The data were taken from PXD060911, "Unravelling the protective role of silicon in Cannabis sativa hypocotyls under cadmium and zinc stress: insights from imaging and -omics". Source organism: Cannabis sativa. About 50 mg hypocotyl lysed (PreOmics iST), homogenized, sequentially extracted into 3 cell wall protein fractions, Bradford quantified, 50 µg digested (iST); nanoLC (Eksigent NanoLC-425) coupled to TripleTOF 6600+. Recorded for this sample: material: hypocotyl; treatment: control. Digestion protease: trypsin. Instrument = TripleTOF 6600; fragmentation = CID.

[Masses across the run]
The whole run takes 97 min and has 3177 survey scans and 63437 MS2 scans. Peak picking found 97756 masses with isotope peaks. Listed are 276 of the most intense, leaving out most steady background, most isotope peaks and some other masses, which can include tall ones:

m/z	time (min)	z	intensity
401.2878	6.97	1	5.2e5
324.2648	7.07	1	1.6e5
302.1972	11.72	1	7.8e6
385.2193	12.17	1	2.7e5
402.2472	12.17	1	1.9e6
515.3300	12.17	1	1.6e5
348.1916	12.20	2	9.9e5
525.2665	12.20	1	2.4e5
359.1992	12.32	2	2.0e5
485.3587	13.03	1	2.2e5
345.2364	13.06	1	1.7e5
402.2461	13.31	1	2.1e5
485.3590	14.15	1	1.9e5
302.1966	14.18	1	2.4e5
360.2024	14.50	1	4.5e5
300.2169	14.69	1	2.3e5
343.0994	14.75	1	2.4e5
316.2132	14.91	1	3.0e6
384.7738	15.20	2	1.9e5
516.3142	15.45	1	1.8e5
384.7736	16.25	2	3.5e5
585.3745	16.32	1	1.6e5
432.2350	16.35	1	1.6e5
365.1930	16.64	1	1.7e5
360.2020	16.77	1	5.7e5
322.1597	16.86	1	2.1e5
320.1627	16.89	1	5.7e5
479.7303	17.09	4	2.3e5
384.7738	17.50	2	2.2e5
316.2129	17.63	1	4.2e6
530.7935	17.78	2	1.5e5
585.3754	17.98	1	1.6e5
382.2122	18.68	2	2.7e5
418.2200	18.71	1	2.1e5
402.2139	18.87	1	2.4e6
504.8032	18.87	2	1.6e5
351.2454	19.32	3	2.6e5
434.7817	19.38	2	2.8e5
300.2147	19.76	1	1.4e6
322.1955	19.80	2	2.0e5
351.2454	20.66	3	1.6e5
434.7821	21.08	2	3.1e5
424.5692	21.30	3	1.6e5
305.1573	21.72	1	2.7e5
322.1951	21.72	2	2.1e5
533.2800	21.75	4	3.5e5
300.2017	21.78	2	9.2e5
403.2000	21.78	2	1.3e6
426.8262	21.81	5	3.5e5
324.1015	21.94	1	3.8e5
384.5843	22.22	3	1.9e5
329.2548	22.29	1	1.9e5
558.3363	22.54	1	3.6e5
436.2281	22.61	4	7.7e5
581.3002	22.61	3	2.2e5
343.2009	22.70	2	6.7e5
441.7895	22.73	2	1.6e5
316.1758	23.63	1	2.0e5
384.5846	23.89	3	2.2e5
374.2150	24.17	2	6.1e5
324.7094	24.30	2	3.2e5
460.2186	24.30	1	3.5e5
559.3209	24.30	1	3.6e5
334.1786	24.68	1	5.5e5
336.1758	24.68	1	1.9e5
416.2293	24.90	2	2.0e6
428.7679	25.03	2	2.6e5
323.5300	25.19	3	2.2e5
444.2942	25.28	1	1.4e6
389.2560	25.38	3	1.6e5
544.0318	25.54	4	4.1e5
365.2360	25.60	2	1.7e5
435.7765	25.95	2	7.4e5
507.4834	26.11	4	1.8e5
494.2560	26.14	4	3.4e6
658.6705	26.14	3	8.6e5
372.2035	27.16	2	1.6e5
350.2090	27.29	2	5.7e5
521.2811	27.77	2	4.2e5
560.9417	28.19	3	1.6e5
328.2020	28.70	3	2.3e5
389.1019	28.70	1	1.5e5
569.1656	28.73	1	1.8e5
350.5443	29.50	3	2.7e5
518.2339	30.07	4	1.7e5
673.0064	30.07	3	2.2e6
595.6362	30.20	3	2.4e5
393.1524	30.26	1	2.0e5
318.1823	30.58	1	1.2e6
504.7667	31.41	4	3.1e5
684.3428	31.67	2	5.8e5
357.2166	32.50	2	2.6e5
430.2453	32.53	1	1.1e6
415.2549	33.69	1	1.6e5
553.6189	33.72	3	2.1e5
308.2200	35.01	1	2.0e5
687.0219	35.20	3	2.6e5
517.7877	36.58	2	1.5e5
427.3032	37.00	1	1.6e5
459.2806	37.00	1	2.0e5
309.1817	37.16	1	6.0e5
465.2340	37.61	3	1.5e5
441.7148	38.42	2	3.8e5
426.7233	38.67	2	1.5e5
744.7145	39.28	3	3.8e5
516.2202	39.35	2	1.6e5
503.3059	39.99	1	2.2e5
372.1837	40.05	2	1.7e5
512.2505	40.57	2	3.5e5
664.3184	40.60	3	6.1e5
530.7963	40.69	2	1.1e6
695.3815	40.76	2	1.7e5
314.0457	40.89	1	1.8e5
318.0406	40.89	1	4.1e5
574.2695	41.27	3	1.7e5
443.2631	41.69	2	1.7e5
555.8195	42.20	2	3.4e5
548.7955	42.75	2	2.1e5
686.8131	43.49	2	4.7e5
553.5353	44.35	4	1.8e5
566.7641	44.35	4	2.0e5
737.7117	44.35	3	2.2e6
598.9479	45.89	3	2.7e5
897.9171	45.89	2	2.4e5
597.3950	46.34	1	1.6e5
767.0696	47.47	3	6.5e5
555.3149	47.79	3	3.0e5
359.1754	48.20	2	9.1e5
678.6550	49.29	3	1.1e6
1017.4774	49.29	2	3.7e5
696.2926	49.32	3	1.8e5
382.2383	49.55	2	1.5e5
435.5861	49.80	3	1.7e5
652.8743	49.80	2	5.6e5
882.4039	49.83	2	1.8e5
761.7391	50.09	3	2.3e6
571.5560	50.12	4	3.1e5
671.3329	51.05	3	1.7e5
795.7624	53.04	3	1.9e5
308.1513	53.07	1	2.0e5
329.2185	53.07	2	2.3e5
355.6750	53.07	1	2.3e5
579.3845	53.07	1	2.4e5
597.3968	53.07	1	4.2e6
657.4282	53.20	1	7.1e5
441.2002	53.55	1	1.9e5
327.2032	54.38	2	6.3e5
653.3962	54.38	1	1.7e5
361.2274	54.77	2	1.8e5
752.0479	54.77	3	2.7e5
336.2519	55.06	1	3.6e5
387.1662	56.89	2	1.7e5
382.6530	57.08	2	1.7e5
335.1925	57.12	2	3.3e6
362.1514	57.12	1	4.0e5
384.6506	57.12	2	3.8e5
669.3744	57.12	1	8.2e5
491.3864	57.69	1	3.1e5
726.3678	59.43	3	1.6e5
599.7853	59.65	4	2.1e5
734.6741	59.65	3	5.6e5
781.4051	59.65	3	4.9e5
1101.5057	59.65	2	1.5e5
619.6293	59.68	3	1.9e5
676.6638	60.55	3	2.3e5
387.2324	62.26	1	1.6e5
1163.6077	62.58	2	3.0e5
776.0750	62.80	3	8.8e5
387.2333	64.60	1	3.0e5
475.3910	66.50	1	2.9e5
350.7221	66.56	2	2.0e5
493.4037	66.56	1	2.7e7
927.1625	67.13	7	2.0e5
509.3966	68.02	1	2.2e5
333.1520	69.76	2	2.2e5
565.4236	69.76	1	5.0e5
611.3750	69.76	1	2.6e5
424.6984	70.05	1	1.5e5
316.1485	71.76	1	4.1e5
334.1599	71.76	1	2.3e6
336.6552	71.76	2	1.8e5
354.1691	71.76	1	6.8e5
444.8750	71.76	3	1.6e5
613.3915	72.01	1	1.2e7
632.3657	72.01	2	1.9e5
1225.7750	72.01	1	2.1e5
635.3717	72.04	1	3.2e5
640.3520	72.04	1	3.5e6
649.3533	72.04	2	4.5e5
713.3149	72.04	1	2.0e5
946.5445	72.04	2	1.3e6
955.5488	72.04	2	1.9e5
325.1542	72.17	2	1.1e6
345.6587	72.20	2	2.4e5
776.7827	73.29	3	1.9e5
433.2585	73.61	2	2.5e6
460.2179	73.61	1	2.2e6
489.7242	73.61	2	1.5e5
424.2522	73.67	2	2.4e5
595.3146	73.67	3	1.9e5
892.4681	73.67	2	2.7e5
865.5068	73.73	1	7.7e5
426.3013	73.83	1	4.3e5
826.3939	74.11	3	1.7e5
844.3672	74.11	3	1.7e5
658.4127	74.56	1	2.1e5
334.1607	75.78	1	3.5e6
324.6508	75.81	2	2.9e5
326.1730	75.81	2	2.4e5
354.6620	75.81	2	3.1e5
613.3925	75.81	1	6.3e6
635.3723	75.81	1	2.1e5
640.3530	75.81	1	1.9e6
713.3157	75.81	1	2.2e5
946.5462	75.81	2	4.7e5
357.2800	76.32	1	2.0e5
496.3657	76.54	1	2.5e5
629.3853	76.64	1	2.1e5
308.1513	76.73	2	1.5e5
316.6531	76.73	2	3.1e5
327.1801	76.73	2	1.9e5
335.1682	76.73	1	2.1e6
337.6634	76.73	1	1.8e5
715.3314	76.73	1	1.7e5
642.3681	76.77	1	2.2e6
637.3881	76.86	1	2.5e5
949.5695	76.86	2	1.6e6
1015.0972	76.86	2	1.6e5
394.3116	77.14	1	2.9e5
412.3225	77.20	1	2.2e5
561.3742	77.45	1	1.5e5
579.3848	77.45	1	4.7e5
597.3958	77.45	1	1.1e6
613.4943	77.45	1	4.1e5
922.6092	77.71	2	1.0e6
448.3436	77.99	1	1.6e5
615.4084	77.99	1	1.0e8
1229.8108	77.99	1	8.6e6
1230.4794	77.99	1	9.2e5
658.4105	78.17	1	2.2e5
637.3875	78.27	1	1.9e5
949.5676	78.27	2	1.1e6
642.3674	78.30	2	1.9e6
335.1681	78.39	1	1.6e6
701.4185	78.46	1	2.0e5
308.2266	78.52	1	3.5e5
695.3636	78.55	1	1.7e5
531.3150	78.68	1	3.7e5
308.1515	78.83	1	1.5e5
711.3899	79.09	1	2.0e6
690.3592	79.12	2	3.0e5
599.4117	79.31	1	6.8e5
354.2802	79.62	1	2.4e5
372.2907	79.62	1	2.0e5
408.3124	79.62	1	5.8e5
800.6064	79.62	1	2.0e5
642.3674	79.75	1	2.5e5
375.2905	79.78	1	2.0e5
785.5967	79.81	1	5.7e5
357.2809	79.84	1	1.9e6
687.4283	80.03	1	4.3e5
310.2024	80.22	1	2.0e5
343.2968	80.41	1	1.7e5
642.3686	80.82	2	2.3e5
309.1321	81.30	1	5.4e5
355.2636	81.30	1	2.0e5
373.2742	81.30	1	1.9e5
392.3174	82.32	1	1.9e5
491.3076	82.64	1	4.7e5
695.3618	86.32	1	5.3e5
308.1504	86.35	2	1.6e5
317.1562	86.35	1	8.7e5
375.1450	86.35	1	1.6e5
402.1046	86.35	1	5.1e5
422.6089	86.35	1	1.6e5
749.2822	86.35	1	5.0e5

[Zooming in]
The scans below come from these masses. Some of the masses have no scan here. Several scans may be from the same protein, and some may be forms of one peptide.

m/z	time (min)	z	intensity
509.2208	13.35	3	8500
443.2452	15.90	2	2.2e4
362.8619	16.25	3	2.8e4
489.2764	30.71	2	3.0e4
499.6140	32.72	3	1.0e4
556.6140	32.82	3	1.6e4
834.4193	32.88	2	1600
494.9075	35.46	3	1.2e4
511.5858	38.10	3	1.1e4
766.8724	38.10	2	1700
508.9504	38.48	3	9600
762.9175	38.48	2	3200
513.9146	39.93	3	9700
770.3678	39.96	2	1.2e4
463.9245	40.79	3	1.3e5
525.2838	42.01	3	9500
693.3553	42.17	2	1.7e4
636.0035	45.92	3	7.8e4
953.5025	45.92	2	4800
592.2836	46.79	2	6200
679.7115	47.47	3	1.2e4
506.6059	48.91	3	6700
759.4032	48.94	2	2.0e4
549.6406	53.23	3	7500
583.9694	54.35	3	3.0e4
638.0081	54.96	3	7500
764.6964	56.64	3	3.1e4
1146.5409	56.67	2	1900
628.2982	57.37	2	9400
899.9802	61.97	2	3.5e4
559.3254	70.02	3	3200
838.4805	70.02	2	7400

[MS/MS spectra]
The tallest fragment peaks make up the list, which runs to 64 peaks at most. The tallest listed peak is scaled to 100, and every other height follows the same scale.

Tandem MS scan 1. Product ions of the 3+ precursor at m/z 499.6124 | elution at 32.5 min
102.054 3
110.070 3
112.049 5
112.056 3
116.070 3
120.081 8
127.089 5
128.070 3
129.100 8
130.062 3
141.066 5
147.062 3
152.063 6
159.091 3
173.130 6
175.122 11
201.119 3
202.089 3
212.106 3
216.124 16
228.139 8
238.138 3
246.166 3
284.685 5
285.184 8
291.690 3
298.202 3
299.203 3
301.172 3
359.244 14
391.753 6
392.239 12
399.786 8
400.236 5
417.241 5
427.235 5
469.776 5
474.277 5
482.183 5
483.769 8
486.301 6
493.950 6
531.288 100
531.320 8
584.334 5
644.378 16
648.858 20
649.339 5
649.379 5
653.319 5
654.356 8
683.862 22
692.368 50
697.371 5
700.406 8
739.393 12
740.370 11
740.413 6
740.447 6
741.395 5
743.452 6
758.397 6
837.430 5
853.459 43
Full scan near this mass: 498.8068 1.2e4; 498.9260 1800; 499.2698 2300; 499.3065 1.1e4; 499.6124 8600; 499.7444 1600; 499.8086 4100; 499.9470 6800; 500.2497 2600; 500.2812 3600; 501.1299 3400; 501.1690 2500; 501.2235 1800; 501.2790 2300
Assignments: 175.122 [y1 +R]; 246.166 [y2 +A]; 359.244 [y3 +L]; 474.277 [y4 +D]; 531.288 [y5 +G]; 644.378 [y6 +I]; 758.397 [y7 +N]; 648.858 [y12 2+]; 692.368 [y13 2+ +S]; 201.119 [b2 +LS]; 739.393 [b7]; 853.459 [b8 +N]; 427.235 [b8 2+]; 483.769 [b9 2+ +I]; 740.413 [y7-H2O]; 741.395 [y7-NH3]; 683.862 [y13-NH3 2+]; 653.319 [b13-NH3 2+]; 173.130 [a2]; 493.950 [precursor-NH3 3+]; 228.139 [NI internal]; 400.236 [SGRV internal]; 102.054 [immonium E]
Possible identities:
* LSGRVPENIGDLAR (confidence 99%)

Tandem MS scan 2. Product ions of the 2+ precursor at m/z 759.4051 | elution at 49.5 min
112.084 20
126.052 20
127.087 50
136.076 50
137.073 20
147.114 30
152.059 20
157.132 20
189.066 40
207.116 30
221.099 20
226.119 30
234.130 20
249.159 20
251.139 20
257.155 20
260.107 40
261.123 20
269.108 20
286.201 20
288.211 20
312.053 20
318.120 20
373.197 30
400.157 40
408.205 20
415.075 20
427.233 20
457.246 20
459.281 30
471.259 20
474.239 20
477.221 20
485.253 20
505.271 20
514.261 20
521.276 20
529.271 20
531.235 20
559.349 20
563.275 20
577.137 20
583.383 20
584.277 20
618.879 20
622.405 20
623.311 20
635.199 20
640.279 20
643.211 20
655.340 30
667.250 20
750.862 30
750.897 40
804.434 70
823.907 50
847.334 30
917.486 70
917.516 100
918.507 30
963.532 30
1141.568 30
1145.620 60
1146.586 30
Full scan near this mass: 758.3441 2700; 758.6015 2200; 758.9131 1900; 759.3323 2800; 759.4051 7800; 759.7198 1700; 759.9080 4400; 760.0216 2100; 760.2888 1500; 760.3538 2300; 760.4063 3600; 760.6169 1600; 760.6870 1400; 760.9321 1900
Assignments: 288.211 [y2 +IR]; 804.434 [y8]; 917.516 [y9 +L]; 1145.620 [y11 +EV]; 189.066 [b2 +MG]; 260.107 [b3 +A]; 373.197 [b4 +I]; 457.246 [y4-NH3]; 750.897 [precursor-NH3 2+]; 918.507 [y9 13C]
Possible identities:
* MGAIEVLTGTAGEIR (confidence 90%)

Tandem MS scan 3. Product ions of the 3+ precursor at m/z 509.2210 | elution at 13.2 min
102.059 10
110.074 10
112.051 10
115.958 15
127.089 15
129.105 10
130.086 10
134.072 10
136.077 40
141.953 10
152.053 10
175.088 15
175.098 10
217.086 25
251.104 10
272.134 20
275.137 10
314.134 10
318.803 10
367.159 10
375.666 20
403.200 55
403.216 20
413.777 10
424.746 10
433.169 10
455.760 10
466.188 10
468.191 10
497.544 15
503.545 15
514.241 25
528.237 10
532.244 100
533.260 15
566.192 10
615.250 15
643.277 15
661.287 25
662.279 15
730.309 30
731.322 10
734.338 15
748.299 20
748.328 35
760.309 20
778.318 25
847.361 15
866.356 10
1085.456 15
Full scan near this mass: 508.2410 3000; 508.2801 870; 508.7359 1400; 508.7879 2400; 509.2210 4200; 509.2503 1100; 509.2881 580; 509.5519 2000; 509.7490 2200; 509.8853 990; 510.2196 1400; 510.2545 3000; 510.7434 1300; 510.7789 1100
Assignments: 403.200 [y3 +NNR]; 532.244 [y4 +E]; 661.287 [y5 +E]; 748.328 [y6 +S]; 1085.456 [y9 +SSY]; 662.279 [y11 2+ +TH]; 528.237 [b5]; 615.250 [b6 +S]; 778.318 [b7 +Y]; 433.169 [b8 2+ +S]; 272.134 [y2-NH3]; 514.241 [y4-H2O]; 643.277 [y5-H2O]; 730.309 [y6-H2O]; 760.309 [b7-H2O]; 847.361 [b8-H2O]; 175.088 [a2]; 503.545 [precursor-NH3 3+]; 251.104 [SY internal]; 110.074 [immonium H]; 136.077 [immonium Y]; 731.322 [y6-H2O 13C]
Possible identities:
* AMTHSSYSEENNR (confidence 98%)

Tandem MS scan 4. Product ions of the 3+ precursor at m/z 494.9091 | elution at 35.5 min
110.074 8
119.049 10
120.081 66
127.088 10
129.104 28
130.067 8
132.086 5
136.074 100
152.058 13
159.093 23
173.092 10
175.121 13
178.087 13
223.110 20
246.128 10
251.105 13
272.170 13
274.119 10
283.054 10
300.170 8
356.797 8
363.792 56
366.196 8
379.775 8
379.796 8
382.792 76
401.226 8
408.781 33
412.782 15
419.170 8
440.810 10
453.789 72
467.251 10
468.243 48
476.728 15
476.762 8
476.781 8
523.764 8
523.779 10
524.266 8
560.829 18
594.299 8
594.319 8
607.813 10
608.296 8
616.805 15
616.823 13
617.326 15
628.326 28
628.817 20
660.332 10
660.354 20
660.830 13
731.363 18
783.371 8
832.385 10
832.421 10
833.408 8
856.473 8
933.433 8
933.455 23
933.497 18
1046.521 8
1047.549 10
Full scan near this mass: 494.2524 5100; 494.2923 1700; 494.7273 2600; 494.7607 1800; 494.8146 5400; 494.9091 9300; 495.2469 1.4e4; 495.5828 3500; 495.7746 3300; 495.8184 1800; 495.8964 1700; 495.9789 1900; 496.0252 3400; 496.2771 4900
Assignments: 175.121 [y1 +R]; 594.299 [y5]; 731.363 [y6 +H]; 366.196 [y6 2+]; 832.421 [y7 +T]; 933.455 [y8 +T]; 467.251 [y8 2+]; 1046.521 [y9 +L]; 523.779 [y9 2+]; 616.805 [y10 2+ +W]; 660.332 [y11 2+ +S]; 251.105 [b2 +YS]; 607.813 [y10-H2O 2+]; 608.296 [y10-NH3 2+]; 419.170 [b3-H2O]; 223.110 [a2]; 401.226 [WLT internal]; 110.074 [immonium H]; 120.081 [immonium F]; 136.074 [immonium Y]; 159.093 [immonium W]; 660.830 [y11 2+ 13C]
Possible identities:
* YSWLTTHNSFAR (confidence 99%)

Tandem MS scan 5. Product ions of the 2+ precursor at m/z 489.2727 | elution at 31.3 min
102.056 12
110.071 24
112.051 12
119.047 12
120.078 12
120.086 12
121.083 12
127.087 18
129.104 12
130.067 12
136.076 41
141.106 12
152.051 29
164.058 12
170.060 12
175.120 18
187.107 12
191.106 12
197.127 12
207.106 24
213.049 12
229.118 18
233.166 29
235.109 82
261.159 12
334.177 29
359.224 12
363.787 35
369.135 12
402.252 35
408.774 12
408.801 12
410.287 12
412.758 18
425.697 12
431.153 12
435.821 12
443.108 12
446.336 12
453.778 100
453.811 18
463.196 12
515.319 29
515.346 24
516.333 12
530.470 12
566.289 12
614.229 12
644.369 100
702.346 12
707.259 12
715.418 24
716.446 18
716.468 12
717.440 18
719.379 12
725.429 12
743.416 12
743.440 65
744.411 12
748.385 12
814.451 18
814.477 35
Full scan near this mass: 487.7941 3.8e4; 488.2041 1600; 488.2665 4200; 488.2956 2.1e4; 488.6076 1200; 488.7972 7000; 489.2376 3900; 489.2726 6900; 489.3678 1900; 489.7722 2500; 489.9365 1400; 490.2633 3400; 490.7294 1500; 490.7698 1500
Assignments: 175.120 [y1 +R]; 402.252 [y4 +VAG]; 515.319 [y5 +L]; 644.369 [y6 +E]; 743.440 [y7 +V]; 814.477 [y8 +A]; 235.109 [b2 +YA]; 334.177 [b3 +V]; 725.429 [y7-H2O]; 207.106 [a2]; 102.056 [immonium E]; 136.076 [immonium Y]
Possible identities:
* YAVELVAGR (confidence 99%)

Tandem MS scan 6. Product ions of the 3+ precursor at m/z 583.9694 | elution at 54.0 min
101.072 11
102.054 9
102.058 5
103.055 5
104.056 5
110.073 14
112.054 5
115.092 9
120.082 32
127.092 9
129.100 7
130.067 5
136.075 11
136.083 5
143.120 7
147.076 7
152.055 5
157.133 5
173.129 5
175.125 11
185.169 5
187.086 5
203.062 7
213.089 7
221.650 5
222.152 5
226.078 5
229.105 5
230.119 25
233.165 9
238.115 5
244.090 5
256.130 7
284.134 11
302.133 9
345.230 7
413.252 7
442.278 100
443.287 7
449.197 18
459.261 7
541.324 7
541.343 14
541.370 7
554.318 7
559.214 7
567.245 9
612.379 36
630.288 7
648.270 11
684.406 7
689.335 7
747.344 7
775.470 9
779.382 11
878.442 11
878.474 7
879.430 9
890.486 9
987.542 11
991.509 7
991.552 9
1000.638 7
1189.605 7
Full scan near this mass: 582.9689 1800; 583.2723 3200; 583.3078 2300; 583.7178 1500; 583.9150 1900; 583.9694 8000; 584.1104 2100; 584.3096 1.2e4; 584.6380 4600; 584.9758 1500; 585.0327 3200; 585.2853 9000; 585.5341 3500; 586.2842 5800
Assignments: 175.125 [y1 +R]; 345.230 [y3 +LG]; 442.278 [y4 +P]; 221.650 [y4 2+]; 541.343 [y5 +V]; 612.379 [y6 +A]; 775.470 [y7 +Y]; 890.486 [y8 +D]; 987.542 [y9 +P]; 203.062 [b2 +DS]; 302.133 [b3 +V]; 449.197 [b4 +F]; 284.134 [b3-H2O]; 213.089 [PD internal]; 120.082 [immonium F]; 136.075 [immonium Y]; 443.287 [y4 13C]
Possible identities:
* DSVFLSGGPDYAVPLGR (confidence 99%)

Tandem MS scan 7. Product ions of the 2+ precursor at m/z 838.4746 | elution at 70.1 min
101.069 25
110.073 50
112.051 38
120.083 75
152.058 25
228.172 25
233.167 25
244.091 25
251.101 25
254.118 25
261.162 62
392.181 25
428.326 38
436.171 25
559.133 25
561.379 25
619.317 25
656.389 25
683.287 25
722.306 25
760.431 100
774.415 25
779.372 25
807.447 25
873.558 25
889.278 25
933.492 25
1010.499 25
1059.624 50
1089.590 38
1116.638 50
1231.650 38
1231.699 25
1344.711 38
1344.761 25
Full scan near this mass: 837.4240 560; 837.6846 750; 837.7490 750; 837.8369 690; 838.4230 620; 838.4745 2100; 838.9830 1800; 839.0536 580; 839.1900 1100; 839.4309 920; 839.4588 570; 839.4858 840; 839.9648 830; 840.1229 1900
Assignments: 760.431 [y6]; 1059.624 [y9 +SVL]; 1116.638 [y10 +G]; 1231.650 [y11 +D]; 1344.761 [y12 +L]; 261.162 [b2 +FL]; 233.167 [a2]; 120.083 [immonium F]
Possible identities:
* FLALDGSVLPLVFER (confidence 90%)

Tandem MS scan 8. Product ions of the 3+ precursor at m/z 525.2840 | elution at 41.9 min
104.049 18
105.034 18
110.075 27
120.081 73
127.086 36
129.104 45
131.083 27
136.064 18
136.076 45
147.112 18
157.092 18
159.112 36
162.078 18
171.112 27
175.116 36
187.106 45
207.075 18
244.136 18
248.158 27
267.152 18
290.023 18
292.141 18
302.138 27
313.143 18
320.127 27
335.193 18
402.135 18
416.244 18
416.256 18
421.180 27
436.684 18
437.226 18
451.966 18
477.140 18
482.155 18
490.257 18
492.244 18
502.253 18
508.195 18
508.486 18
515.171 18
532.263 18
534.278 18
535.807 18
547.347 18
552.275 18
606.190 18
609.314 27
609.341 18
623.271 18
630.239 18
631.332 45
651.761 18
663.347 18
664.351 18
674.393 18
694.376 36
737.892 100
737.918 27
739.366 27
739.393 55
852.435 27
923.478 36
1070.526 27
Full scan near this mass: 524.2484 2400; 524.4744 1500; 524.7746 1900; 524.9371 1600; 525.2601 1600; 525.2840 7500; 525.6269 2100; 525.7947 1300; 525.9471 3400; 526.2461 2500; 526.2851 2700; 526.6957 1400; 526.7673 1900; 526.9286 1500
Assignments: 147.112 [y1 +K]; 248.158 [y2 +T]; 416.256 [y4 +PA]; 739.366 [y7 +GHE]; 852.435 [y8 +I]; 923.478 [y9 +A]; 1070.526 [y10 +F]; 609.314 [y11 2+ +F]; 694.376 [y13 2+ +GL]; 737.892 [y14 2+ +S]; 187.106 [b2 +VS]; 244.136 [b3 +G]; 129.104 [y1-H2O]; 664.351 [y6-H2O]; 159.112 [a2]; 421.180 [GHEP internal]; 120.081 [immonium F]
Possible identities:
* VSGLFFAIGHEPATK (confidence 99%)

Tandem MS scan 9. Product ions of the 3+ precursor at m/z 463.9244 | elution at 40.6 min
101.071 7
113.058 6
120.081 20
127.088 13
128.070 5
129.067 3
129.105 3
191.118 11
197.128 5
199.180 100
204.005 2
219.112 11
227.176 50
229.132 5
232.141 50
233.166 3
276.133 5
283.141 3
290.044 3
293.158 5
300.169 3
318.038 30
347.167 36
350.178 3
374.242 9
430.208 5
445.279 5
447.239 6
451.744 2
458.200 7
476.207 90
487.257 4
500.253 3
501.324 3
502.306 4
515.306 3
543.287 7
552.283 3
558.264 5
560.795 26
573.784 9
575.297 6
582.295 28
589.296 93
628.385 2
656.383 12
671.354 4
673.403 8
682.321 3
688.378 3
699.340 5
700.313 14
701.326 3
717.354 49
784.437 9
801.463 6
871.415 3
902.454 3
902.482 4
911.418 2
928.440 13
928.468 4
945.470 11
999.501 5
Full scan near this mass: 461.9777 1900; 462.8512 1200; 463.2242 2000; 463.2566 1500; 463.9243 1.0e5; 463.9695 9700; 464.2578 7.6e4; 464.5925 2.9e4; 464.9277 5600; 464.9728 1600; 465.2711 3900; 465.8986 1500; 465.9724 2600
Assignments: 219.112 [b2 +AF]; 276.133 [b3 +G]; 347.167 [b4 +A]; 476.207 [b5 +E]; 589.296 [b6 +I]; 688.378 [b7 +V]; 801.463 [b8 +L]; 902.482 [b9 +T]; 129.105 [y1-H2O]; 784.437 [y7-NH3]; 458.200 [b5-H2O]; 999.501 [b10-H2O]; 191.118 [a2]; 120.081 [immonium F]
Possible identities:
* AFGAEIVLTDPEK (confidence 40%)

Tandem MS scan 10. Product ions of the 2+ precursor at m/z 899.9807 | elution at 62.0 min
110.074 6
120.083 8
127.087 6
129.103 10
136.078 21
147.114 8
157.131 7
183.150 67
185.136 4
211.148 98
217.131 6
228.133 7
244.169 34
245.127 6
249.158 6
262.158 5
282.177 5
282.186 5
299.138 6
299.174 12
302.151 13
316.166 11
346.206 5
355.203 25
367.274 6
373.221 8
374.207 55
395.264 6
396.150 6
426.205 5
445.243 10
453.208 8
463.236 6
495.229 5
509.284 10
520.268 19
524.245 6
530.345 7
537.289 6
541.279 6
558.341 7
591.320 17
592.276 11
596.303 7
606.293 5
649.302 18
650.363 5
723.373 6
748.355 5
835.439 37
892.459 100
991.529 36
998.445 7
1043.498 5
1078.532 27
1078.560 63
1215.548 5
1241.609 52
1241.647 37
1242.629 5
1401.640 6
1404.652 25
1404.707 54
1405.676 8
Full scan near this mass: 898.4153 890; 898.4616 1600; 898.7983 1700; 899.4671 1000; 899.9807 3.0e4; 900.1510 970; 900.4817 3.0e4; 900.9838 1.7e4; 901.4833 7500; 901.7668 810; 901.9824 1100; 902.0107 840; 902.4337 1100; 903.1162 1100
Assignments: 147.114 [y1 +K]; 244.169 [y2 +P]; 373.221 [y3 +E]; 520.268 [y4 +F]; 591.320 [y5 +A]; 835.439 [y7 +PF]; 892.459 [y8 +G]; 991.529 [y9 +V]; 1078.560 [y10 +S]; 1241.609 [y11 +Y]; 1404.707 [y12 +Y]; 282.177 [b3 +LAP]; 395.264 [b4 +L]; 558.341 [b5 +Y]; 129.103 [y1-H2O]; 355.203 [y3-H2O]; 157.131 [a2]; 367.274 [a4]; 183.150 [PL-CO internal]; 211.148 [PL internal]; 217.131 [PF-CO internal]; 245.127 [PF internal]; 282.186 [APL internal]; 302.151 [GPF internal]; 316.166 [PFA internal]; 374.207 [PLY internal]; 445.243 [APLY internal]; 463.236 [PFAF internal]; 495.229 [FAFE internal]; 592.276 [PFAFE internal]; 723.373 [PLYYSV internal]; 120.083 [immonium F]; 136.078 [immonium Y]; 1242.629 [y11 13C]
Possible identities:
* LAPLYYSVGPFAFEPK (confidence 99%)

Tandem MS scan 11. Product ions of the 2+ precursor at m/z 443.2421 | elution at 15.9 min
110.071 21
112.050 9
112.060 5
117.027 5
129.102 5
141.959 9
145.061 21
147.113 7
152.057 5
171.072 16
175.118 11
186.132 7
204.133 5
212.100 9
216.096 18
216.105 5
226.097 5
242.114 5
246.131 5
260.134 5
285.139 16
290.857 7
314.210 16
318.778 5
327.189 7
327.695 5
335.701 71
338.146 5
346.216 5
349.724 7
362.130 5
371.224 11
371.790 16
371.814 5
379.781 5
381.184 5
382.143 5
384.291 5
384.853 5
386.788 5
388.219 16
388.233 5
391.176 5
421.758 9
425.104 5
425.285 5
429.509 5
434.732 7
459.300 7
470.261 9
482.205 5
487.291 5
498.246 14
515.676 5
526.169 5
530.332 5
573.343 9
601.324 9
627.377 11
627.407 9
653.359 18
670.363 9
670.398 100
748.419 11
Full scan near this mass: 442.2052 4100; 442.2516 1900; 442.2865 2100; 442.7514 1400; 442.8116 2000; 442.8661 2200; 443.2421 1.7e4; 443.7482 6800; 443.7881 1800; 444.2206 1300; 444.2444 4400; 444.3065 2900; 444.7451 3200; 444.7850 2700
Assignments: 147.113 [y1 +K]; 204.133 [y2 +G]; 388.219 [y4 +PS]; 487.291 [y5 +V]; 601.324 [y6 +N]; 748.419 [y7 +F]; 285.139 [b2 +HF]; 498.246 [b4 +NV]; 129.102 [y1-H2O]; 470.261 [y5-NH3]; 382.143 [b3-NH3]; 434.732 [precursor-NH3 2+]; 110.071 [immonium H]
Possible identities:
* HFNVPSGK (confidence 90%)

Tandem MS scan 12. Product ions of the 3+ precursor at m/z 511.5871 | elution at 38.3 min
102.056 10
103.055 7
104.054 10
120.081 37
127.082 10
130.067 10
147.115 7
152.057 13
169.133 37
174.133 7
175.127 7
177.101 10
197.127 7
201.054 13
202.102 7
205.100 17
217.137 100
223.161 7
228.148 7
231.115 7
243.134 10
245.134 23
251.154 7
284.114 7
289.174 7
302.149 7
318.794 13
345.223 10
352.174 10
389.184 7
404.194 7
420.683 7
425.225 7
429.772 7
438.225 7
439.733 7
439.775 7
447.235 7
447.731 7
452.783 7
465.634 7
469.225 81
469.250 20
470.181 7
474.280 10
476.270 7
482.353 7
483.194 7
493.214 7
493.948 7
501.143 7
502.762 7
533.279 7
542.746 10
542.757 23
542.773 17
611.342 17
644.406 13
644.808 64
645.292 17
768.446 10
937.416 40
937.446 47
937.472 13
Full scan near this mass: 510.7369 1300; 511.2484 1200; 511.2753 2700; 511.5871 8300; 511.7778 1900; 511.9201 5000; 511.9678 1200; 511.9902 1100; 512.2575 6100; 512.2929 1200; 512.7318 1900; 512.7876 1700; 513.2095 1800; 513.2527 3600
Assignments: 345.223 [y3 +VAR]; 474.280 [y4 +E]; 611.342 [y5 +H]; 937.446 [y8 +PND]; 469.225 [y8 2+]; 542.757 [y9 2+ +F]; 644.808 [y11 2+ +GF]; 245.134 [b2 +LM]; 302.149 [b3 +G]; 228.148 [y2-H2O]; 217.137 [a2]; 177.101 [GF-CO internal]; 205.100 [GF internal]; 102.056 [immonium E]; 104.054 [immonium M]; 120.081 [immonium F]
Possible identities:
* LMGFFPNDHEVAR (confidence 99%)

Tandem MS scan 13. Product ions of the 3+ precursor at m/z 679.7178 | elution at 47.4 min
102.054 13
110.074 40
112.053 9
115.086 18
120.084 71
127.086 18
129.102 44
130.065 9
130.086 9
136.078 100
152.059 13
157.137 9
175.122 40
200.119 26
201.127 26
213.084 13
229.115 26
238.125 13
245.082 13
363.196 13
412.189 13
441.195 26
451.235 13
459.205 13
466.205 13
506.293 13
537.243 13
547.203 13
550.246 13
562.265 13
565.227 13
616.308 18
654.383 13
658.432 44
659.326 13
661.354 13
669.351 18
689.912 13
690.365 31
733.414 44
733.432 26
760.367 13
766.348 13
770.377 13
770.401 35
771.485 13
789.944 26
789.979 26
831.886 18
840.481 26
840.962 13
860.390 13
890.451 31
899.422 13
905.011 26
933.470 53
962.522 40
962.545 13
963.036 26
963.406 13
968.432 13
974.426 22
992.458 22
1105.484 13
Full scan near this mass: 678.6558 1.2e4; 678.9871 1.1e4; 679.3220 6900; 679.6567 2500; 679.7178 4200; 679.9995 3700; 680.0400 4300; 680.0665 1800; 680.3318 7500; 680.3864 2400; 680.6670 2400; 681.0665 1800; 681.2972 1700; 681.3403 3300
Assignments: 175.122 [y1 +R]; 658.432 [y6]; 771.485 [y7 +I]; 654.383 [y11 2+]; 689.912 [y12 2+ +A]; 733.414 [y13 2+ +S]; 789.944 [y14 2+ +L]; 840.481 [y15 2+ +T]; 905.011 [y16 2+ +E]; 962.522 [y17 2+ +D]; 229.115 [b2 +LD]; 459.205 [b4 +ET]; 659.326 [b6 +LS]; 690.365 [b12 2+]; 441.195 [b4-H2O]; 201.127 [a2]; 102.054 [immonium E]; 110.074 [immonium H]; 963.036 [y17 2+ 13C]
Possible identities:
* LDETLSAHRNEIVALLSR (confidence 95%)

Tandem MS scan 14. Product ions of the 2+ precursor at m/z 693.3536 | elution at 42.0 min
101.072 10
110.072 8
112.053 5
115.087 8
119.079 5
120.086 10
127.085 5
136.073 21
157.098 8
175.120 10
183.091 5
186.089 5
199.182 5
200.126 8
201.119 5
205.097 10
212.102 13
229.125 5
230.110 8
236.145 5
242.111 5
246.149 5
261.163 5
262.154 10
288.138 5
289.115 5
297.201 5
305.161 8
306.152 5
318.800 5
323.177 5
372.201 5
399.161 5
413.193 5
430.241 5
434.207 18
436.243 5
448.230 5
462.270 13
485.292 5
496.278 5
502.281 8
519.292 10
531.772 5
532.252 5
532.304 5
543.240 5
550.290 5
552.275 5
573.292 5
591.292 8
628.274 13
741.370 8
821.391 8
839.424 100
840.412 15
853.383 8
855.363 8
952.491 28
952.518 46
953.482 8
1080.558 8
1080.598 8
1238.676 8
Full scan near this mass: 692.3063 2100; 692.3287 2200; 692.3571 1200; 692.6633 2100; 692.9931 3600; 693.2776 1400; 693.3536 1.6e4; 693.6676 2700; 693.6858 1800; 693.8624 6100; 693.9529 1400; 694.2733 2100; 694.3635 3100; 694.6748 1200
Assignments: 175.120 [y1 +R]; 262.154 [y2 +S]; 462.270 [y4 +TV]; 591.292 [y5 +E]; 839.424 [y7 +FT]; 952.518 [y8 +I]; 1080.558 [y9 +Q]; 1238.676 [y11 +GT]; 205.097 [b2 +FG]; 306.152 [b3 +T]; 434.207 [b4 +Q]; 573.292 [y5-H2O]; 821.391 [y7-H2O]; 531.772 [y9-H2O 2+]; 288.138 [b3-H2O]; 120.086 [a1]; 261.163 [IF internal]; 101.072 [immonium Q]
Possible identities:
* FGTQIFTETVSR (confidence 90%)

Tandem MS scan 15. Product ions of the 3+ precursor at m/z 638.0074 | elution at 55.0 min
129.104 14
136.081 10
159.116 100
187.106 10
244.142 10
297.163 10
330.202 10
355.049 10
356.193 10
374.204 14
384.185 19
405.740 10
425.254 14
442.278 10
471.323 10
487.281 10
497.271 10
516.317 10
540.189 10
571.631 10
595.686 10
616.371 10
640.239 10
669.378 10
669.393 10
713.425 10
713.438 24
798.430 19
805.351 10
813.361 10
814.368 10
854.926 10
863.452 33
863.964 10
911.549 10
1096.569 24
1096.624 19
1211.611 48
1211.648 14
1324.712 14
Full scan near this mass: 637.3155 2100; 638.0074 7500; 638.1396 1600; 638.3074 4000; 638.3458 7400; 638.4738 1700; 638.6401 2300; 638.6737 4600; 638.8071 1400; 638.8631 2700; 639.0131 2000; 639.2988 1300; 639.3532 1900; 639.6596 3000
Assignments: 425.254 [y3 +LHR]; 669.393 [y5 +LM]; 798.430 [y6 +E]; 911.549 [y7 +I]; 1096.569 [y9 +GQ]; 1211.611 [y10 +D]; 1324.712 [y11 +L]; 863.452 [y16 2+]; 187.106 [b2 +SV]; 854.926 [y16-NH3 2+]; 159.116 [a2]; 863.964 [y16 2+ 13C]
Possible identities:
* SVGGSSLLDGQIELMLHR (confidence 90%)

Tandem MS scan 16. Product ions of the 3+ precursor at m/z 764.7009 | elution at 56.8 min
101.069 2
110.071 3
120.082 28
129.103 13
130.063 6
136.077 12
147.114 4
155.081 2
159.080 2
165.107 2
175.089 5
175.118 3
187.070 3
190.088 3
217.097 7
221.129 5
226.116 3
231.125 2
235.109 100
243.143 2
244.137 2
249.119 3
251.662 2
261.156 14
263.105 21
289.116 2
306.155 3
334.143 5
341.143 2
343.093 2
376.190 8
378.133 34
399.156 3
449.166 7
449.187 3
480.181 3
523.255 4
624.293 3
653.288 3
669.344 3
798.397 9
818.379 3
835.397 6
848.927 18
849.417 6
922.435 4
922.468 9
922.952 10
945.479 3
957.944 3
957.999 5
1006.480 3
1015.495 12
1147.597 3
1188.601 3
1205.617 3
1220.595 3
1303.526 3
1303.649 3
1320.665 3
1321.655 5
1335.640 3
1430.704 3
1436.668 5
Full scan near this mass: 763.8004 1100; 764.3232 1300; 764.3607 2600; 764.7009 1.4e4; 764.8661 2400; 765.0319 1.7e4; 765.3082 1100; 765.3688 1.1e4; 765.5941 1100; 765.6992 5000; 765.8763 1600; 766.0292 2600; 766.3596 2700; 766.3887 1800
Assignments: 147.114 [y1 +K]; 261.156 [y2 +N]; 376.190 [y3 +D]; 523.255 [y4 +F]; 624.293 [y5 +T]; 835.397 [y7 +PN]; 1205.617 [y10 +LRT]; 1320.665 [y11 +D]; 798.397 [y13 2+ +FQ]; 848.927 [y14 2+ +T]; 922.468 [y15 2+ +F]; 957.999 [y16 2+ +A]; 1015.495 [y17 2+ +D]; 263.105 [b2 +DF]; 378.133 [b3 +D]; 449.166 [b4 +A]; 129.103 [y1-H2O]; 243.143 [y2-H2O]; 244.137 [y2-NH3]; 818.379 [y7-NH3]; 1188.601 [y10-NH3]; 1303.649 [y11-NH3]; 1430.704 [y12-H2O]; 1006.480 [y17-H2O 2+]; 235.109 [a2]; 159.080 [DA-CO internal]; 187.070 [DA internal]; 334.143 [FDA internal]; 101.069 [immonium Q]; 120.082 [immonium F]; 849.417 [y14 2+ 13C]
Possible identities:
* DFDAFTFQDLRTPNTFDNK (confidence 99%)

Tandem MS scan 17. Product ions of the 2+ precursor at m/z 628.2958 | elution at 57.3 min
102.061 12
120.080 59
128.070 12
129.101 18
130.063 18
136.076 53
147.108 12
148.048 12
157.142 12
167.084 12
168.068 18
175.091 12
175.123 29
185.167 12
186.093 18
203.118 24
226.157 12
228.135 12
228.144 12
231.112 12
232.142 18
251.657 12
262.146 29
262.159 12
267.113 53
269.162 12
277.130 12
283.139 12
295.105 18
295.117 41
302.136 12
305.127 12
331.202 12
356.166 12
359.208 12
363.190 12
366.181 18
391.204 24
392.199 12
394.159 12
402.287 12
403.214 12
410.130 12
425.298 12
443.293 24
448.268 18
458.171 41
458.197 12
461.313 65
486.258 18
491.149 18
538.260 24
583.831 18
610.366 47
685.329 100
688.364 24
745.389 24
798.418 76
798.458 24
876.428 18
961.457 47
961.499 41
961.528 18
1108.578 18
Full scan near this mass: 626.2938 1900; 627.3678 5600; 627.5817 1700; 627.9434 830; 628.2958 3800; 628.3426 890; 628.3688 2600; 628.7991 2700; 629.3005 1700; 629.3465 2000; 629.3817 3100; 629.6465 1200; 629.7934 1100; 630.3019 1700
Assignments: 175.123 [y1 +R]; 262.146 [y2 +S]; 391.204 [y3 +E]; 538.260 [y4 +F]; 685.329 [y5 +F]; 798.418 [y6 +L]; 961.457 [y7 +Y]; 1108.578 [y8 +F]; 295.117 [b2 +M[+15.9949]F]; 458.171 [b3 +Y]; 231.112 [b2-CH4SO]; 267.113 [a2]; 120.080 [immonium F]; 136.076 [immonium Y]
Possible identities:
* M[+15.9949]FYLFFESR (confidence 99%)

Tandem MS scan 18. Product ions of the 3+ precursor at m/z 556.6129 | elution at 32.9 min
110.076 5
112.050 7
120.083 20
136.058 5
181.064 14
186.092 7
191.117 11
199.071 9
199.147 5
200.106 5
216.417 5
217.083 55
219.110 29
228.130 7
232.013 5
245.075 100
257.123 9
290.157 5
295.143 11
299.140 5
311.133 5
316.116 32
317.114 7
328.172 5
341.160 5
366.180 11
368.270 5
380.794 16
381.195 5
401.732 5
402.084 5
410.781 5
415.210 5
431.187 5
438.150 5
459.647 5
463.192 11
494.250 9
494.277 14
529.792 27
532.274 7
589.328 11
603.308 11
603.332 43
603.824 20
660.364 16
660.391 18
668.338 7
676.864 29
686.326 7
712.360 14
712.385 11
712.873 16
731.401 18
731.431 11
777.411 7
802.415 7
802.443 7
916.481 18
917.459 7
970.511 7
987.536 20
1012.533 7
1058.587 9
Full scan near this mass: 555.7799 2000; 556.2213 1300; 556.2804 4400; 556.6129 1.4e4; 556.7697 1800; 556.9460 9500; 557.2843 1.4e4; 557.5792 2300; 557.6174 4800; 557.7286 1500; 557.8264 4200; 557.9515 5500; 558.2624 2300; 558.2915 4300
Assignments: 589.328 [y5]; 660.391 [y6 +A]; 731.401 [y7 +A]; 802.443 [y8 +A]; 401.732 [y8 2+]; 916.481 [y9 +N]; 987.536 [y10 +A]; 494.277 [y10 2+]; 1058.587 [y11 +A]; 529.792 [y11 2+]; 603.332 [y12 2+ +F]; 676.864 [y13 2+ +F]; 712.385 [y14 2+ +A]; 245.075 [b2 +DE]; 316.116 [b3 +A]; 463.192 [b4 +F]; 970.511 [y10-NH3]; 668.338 [y13-NH3 2+]; 217.083 [a2]; 186.092 [AN internal]; 191.117 [AF-CO internal]; 200.106 [AQ internal]; 219.110 [AF internal]; 257.123 [AAN internal]; 290.157 [FAA internal]; 295.143 [FF internal]; 366.180 [AFF internal]; 120.083 [immonium F]; 317.114 [b3 13C]; 603.824 [y12 2+ 13C]
Possible identities:
* DEAFFAANAAAQASRK (confidence 99%)

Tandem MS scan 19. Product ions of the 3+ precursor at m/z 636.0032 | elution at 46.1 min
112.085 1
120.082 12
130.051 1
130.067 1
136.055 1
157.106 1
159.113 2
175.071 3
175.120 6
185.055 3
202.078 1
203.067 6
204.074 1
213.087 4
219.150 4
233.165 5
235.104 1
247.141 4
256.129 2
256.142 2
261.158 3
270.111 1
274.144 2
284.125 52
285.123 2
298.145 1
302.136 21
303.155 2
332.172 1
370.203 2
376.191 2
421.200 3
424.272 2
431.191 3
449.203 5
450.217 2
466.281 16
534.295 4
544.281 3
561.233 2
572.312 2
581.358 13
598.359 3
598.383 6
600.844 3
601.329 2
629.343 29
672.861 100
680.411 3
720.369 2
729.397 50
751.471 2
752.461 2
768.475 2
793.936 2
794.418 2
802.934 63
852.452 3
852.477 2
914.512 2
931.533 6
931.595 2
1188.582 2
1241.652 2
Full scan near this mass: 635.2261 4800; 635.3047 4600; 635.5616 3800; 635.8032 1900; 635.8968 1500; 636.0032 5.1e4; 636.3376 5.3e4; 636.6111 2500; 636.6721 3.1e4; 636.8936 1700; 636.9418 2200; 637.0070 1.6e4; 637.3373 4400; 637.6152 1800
Relative to scan 6, this peptide measures about 156.10 Da heavier. Shared peaks include scan 6's b2, b3, b4 and y1. Moved by the same mass: that scan's y4 to 598.383 (y5 here), y6 to 768.475 (y7 here).
Assignments: 175.120 [y1 +R]; 598.383 [y5]; 768.475 [y7 +AV]; 931.533 [y8 +Y]; 466.281 [y8 2+]; 572.312 [y10 2+ +PD]; 600.844 [y11 2+ +G]; 629.343 [y12 2+ +G]; 672.861 [y13 2+ +S]; 729.397 [y14 2+ +L]; 802.934 [y15 2+ +F]; 852.477 [y16 2+ +V]; 203.067 [b2 +DS]; 302.136 [b3 +V]; 449.203 [b4 +F]; 157.106 [y1-H2O]; 581.358 [y5-NH3]; 680.411 [y6-NH3]; 751.471 [y7-NH3]; 914.512 [y8-NH3]; 793.936 [y15-H2O 2+]; 794.418 [y15-NH3 2+]; 185.055 [b2-H2O]; 284.125 [b3-H2O]; 431.191 [b4-H2O]; 544.281 [b5-H2O]; 175.071 [a2]; 274.144 [a3]; 213.087 [PD internal]; 219.150 [VF-CO internal]; 233.165 [FL-CO internal]; 247.141 [VF internal]; 261.158 [FL internal]; 270.111 [GPD internal]; 424.272 [PLGR internal]; 112.085 [immonium R-NH3]; 120.082 [immonium F]; 204.074 [b2 13C]; 285.123 [b3-H2O 13C]
Possible identities:
* DSVFLSGGPDYAVPLGRR (confidence 99%)

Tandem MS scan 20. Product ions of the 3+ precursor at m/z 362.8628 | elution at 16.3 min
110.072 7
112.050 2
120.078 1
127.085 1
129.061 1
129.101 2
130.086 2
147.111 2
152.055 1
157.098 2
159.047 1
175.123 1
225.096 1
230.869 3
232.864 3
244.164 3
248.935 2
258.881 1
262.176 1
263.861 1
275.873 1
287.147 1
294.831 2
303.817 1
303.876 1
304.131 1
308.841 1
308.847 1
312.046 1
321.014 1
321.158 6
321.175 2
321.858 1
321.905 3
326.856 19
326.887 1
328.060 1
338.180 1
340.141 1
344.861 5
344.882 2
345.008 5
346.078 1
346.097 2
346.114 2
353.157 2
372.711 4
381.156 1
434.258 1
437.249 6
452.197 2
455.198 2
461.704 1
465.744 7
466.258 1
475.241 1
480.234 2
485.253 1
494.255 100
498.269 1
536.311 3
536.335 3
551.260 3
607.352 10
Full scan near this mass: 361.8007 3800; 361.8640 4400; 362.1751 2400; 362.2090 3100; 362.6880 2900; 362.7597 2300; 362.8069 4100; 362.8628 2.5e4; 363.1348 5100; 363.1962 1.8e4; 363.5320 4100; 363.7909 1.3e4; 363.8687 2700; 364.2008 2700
Assignments: 175.123 [y1 +R]; 338.180 [y2 +Y]; 437.249 [y3 +V]; 536.311 [y4 +V]; 607.352 [y5 +A]; 372.711 [y6 2+ +H]; 465.744 [y8 2+ +AD]; 494.255 [y9 2+ +G]; 157.098 [b2 +VG]; 480.234 [b5 +ADH]; 551.260 [b6 +A]; 321.158 [y2-NH3]; 485.253 [y9-H2O 2+]; 129.101 [a2]; 381.156 [GADH internal]; 110.072 [immonium H]
Possible identities:
* VGADHAVVYR (confidence 99%)

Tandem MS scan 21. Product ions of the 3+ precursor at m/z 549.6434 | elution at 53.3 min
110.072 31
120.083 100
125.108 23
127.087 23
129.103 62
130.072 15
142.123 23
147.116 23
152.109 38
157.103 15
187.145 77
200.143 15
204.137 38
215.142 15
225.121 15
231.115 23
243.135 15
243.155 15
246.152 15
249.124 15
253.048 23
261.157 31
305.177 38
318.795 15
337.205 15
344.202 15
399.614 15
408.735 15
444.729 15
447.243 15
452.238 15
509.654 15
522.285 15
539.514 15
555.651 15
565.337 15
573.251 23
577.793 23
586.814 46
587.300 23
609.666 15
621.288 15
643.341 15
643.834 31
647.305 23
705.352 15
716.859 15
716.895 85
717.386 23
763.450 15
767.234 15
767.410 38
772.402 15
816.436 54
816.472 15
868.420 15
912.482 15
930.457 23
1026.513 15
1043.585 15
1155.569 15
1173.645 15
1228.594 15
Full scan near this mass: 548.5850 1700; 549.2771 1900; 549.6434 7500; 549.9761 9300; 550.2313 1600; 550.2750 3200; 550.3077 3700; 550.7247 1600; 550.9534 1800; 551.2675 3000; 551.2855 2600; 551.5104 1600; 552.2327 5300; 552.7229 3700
Assignments: 147.116 [y1 +K]; 204.137 [y2 +G]; 305.177 [y3 +T]; 452.238 [y4 +F]; 565.337 [y5 +L]; 816.436 [y7 +HN]; 408.735 [y7 2+]; 930.457 [y8 +N]; 1043.585 [y9 +L]; 522.285 [y9 2+]; 586.814 [y10 2+ +E]; 643.341 [y11 2+ +L]; 716.895 [y12 2+ +F]; 767.410 [y13 2+ +T]; 215.142 [b2 +LT]; 129.103 [y1-H2O]; 912.482 [y8-H2O]; 1026.513 [y9-NH3]; 1155.569 [y10-NH3]; 577.793 [y10-H2O 2+]; 344.202 [b3-H2O]; 187.145 [a2]; 225.121 [LE-H2O internal]; 231.115 [TF-H2O internal]; 243.135 [LE internal]; 249.124 [TF internal]; 261.157 [FL internal]; 110.072 [immonium H]; 120.083 [immonium F]; 717.386 [y12 2+ 13C]
Possible identities:
* LTFLELNHNLFTGK (confidence 90%)

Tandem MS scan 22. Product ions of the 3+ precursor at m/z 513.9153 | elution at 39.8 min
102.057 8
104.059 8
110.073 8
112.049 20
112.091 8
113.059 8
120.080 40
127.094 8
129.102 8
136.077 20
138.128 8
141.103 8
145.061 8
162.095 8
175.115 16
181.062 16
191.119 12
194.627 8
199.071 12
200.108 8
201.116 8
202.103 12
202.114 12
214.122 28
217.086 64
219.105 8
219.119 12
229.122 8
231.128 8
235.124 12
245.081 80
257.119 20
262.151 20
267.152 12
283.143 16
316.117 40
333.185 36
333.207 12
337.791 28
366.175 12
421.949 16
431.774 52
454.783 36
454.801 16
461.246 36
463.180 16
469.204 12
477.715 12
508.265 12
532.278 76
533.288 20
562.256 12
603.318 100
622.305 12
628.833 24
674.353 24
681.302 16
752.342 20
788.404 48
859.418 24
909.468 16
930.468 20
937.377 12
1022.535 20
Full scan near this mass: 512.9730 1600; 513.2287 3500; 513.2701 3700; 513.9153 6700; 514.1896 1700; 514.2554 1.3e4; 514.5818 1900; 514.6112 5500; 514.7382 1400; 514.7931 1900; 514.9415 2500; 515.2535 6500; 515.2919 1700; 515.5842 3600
Compared with scan 18, this peptide measures about 128.09 Da lighter. Shared peaks include that scan's b2, b3 and b4. Moved by the same mass: that scan's y5 to 461.246 (y4 here), y7 to 603.318 (y6 here), y8 to 674.353 (y7 here), y9 to 788.404 (y8 here).
Assignments: 175.115 [y1 +R]; 262.151 [y2 +S]; 333.185 [y3 +A]; 461.246 [y4 +Q]; 231.128 [y4 2+]; 532.278 [y5 +A]; 603.318 [y6 +A]; 674.353 [y7 +A]; 788.404 [y8 +N]; 859.418 [y9 +A]; 930.468 [y10 +A]; 245.081 [b2 +DE]; 316.117 [b3 +A]; 463.180 [b4 +F]; 681.302 [b6 +FA]; 752.342 [b7 +A]; 937.377 [b9 +NA]; 217.086 [a2]; 214.122 [AAA internal]; 257.119 [AAN internal]; 366.175 [AFF internal]; 102.057 [immonium E]; 120.080 [immonium F]; 533.288 [y5 13C]
Possible identities:
* DEAFFAANAAAQASR (confidence 99%)

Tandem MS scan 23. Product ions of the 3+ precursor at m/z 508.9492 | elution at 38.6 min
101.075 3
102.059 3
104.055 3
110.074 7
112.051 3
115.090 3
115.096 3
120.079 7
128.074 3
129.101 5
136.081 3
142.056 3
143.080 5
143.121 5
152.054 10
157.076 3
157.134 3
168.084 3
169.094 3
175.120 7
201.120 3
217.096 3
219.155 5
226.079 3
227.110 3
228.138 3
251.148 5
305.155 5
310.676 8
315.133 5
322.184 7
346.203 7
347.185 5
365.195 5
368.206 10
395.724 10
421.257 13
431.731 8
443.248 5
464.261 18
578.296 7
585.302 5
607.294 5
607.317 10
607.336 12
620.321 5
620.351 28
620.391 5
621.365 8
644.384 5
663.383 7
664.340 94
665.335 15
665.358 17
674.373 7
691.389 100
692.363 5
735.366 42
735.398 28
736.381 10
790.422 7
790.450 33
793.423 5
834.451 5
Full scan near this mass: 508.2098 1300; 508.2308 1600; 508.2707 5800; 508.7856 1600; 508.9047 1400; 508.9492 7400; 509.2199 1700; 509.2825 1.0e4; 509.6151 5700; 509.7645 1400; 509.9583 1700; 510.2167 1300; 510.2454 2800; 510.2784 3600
Assignments: 175.120 [y1 +R]; 322.184 [y2 +F]; 421.257 [y3 +V]; 607.317 [y5 +GE]; 664.340 [y6 +G]; 735.366 [y7 +A]; 368.206 [y7 2+]; 834.451 [y8 +V]; 251.148 [b2 +HI]; 365.195 [b3 +N]; 464.261 [b4 +V]; 620.351 [b6 +VG]; 310.676 [b6 2+]; 691.389 [b7 +A]; 346.203 [b7 2+]; 790.450 [b8 +V]; 395.724 [b8 2+]; 305.155 [y2-NH3]; 347.185 [b3-H2O]; 674.373 [b7-NH3]; 663.383 [a7]; 228.138 [IN internal]; 315.133 [AGGE internal]; 110.074 [immonium H]; 120.079 [immonium F]; 665.335 [y6 13C]; 736.381 [y7 13C]
Possible identities:
* HINVVGAVAGGEVFR (confidence 99%)

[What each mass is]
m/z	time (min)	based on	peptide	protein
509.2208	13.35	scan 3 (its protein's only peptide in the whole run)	AMTHSSYSEENNR	RNase III domain-containing protein (A0AB40E7C1) (rests on one peptide)
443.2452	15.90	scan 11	HFNVPSGK	DUF642 domain-containing protein (A0AB40E9M6)
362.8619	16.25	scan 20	VGADHAVVYR	Pectinesterase (A0AB40E8R5)
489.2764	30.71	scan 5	YAVELVAGR	DUF642 domain-containing protein (A0AB40E9M6)
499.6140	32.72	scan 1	LSGRVPENIGDLAR	Leucine-rich repeat-containing N-terminal plant-type domain-containing protein (A0A7J6DNR7)
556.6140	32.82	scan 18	DEAFFAANAAAQASRK	5-methyltetrahydropteroyltriglutamate--homocysteine S-methyltransferase (A0A7J6ER82)
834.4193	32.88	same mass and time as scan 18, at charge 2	DEAFFAANAAAQASRK	5-methyltetrahydropteroyltriglutamate--homocysteine S-methyltransferase (A0A7J6ER82)
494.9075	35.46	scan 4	YSWLTTHNSFAR	Uncharacterized protein (A0A803PES2)
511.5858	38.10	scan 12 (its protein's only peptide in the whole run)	LMGFFPNDHEVAR	NADH-ubiquinone oxidoreductase 21kDa subunit N-terminal domain-containing protein (A0A7J6G894) (rests on one peptide)
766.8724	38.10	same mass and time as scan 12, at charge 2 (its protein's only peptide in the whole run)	LMGFFPNDHEVAR	NADH-ubiquinone oxidoreductase 21kDa subunit N-terminal domain-containing protein (A0A7J6G894) (rests on one peptide)
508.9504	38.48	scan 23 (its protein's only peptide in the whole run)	HINVVGAVAGGEVFR	Pectinesterase inhibitor domain-containing protein (A0A7J6ER20) (rests on one peptide)
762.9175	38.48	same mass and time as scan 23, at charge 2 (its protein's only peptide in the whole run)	HINVVGAVAGGEVFR	Pectinesterase inhibitor domain-containing protein (A0A7J6ER20) (rests on one peptide)
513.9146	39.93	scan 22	DEAFFAANAAAQASR	5-methyltetrahydropteroyltriglutamate--homocysteine S-methyltransferase (A0A7J6ER82)
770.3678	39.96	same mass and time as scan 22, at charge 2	DEAFFAANAAAQASR	5-methyltetrahydropteroyltriglutamate--homocysteine S-methyltransferase (A0A7J6ER82)
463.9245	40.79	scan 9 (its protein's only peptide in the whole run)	AFGAEIVLTDPEK (only a guess)	Multifunctional fusion protein (A0A803Q420), if the peptide is right (rests on one peptide)
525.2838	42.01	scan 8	VSGLFFAIGHEPATK	Thioredoxin reductase (A0A7J6G6E5)
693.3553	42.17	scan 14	FGTQIFTETVSR	Thioredoxin reductase (A0A7J6G6E5)
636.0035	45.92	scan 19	DSVFLSGGPDYAVPLGRR	Peroxidase (A0A803QU24)
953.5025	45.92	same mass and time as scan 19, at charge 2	DSVFLSGGPDYAVPLGRR	Peroxidase (A0A803QU24)
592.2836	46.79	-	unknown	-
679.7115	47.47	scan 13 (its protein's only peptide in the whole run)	LDETLSAHRNEIVALLSR	Sucrose synthase (A0A7J6GJ42) (rests on one peptide)
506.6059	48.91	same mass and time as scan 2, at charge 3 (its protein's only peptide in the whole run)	MGAIEVLTGTAGEIR	peroxidase (A0A7J6GQY8) (rests on one peptide)
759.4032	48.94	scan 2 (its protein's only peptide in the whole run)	MGAIEVLTGTAGEIR	peroxidase (A0A7J6GQY8) (rests on one peptide)
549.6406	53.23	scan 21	LTFLELNHNLFTGK	Leucine-rich repeat-containing N-terminal plant-type domain-containing protein (A0A7J6DNR7)
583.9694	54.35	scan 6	DSVFLSGGPDYAVPLGR	Peroxidase (A0A803QU24)
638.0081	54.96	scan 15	SVGGSSLLDGQIELMLHR	alpha-mannosidase (A0A803QKY2)
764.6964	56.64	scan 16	DFDAFTFQDLRTPNTFDNK	Peroxidase (A0A803QU24)
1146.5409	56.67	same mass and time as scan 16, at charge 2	DFDAFTFQDLRTPNTFDNK	Peroxidase (A0A803QU24)
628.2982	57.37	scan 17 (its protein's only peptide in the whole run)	M[+15.9949]FYLFFESR	Carboxypeptidase (A0A7J6HYY7) (rests on one peptide)
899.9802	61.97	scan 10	LAPLYYSVGPFAFEPK	Uncharacterized protein (A0A7J6ECV9)
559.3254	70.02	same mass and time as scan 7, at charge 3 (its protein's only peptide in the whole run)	FLALDGSVLPLVFER	Uncharacterized protein (A0A7J6GV87) (rests on one peptide)
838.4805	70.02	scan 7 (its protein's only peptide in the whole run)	FLALDGSVLPLVFER	Uncharacterized protein (A0A7J6GV87) (rests on one peptide)

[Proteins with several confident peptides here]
- Scans 1 and 21: 2 peptides of Leucine-rich repeat-containing N-terminal plant-type domain-containing protein (G4B88_026661, A0A7J6DNR7). These scans cover residues 1842-1855 and 1953-1966 of its 2181 residues.
- Scans 5 and 11: 2 peptides of DUF642 domain-containing protein (A0AB40E9M6). These scans cover residues 248-264 of its 367 residues.
- Scans 6, 16 and 19: 3 peptides of Peroxidase (LOC115708240, A0A803QU24). These scans cover residues 160-177 and 262-280 of its 370 residues.
- Scans 8 and 14: 2 peptides of Thioredoxin reductase (G4B88_002692, A0A7J6G6E5). These scans cover residues 127-138 and 293-307 of its 378 residues.
- Scans 18 and 22: 2 peptides of 5-methyltetrahydropteroyltriglutamate--homocysteine S-methyltransferase (F8388_020540, A0A7J6ER82). These scans cover residues 217-232 of its 594 residues.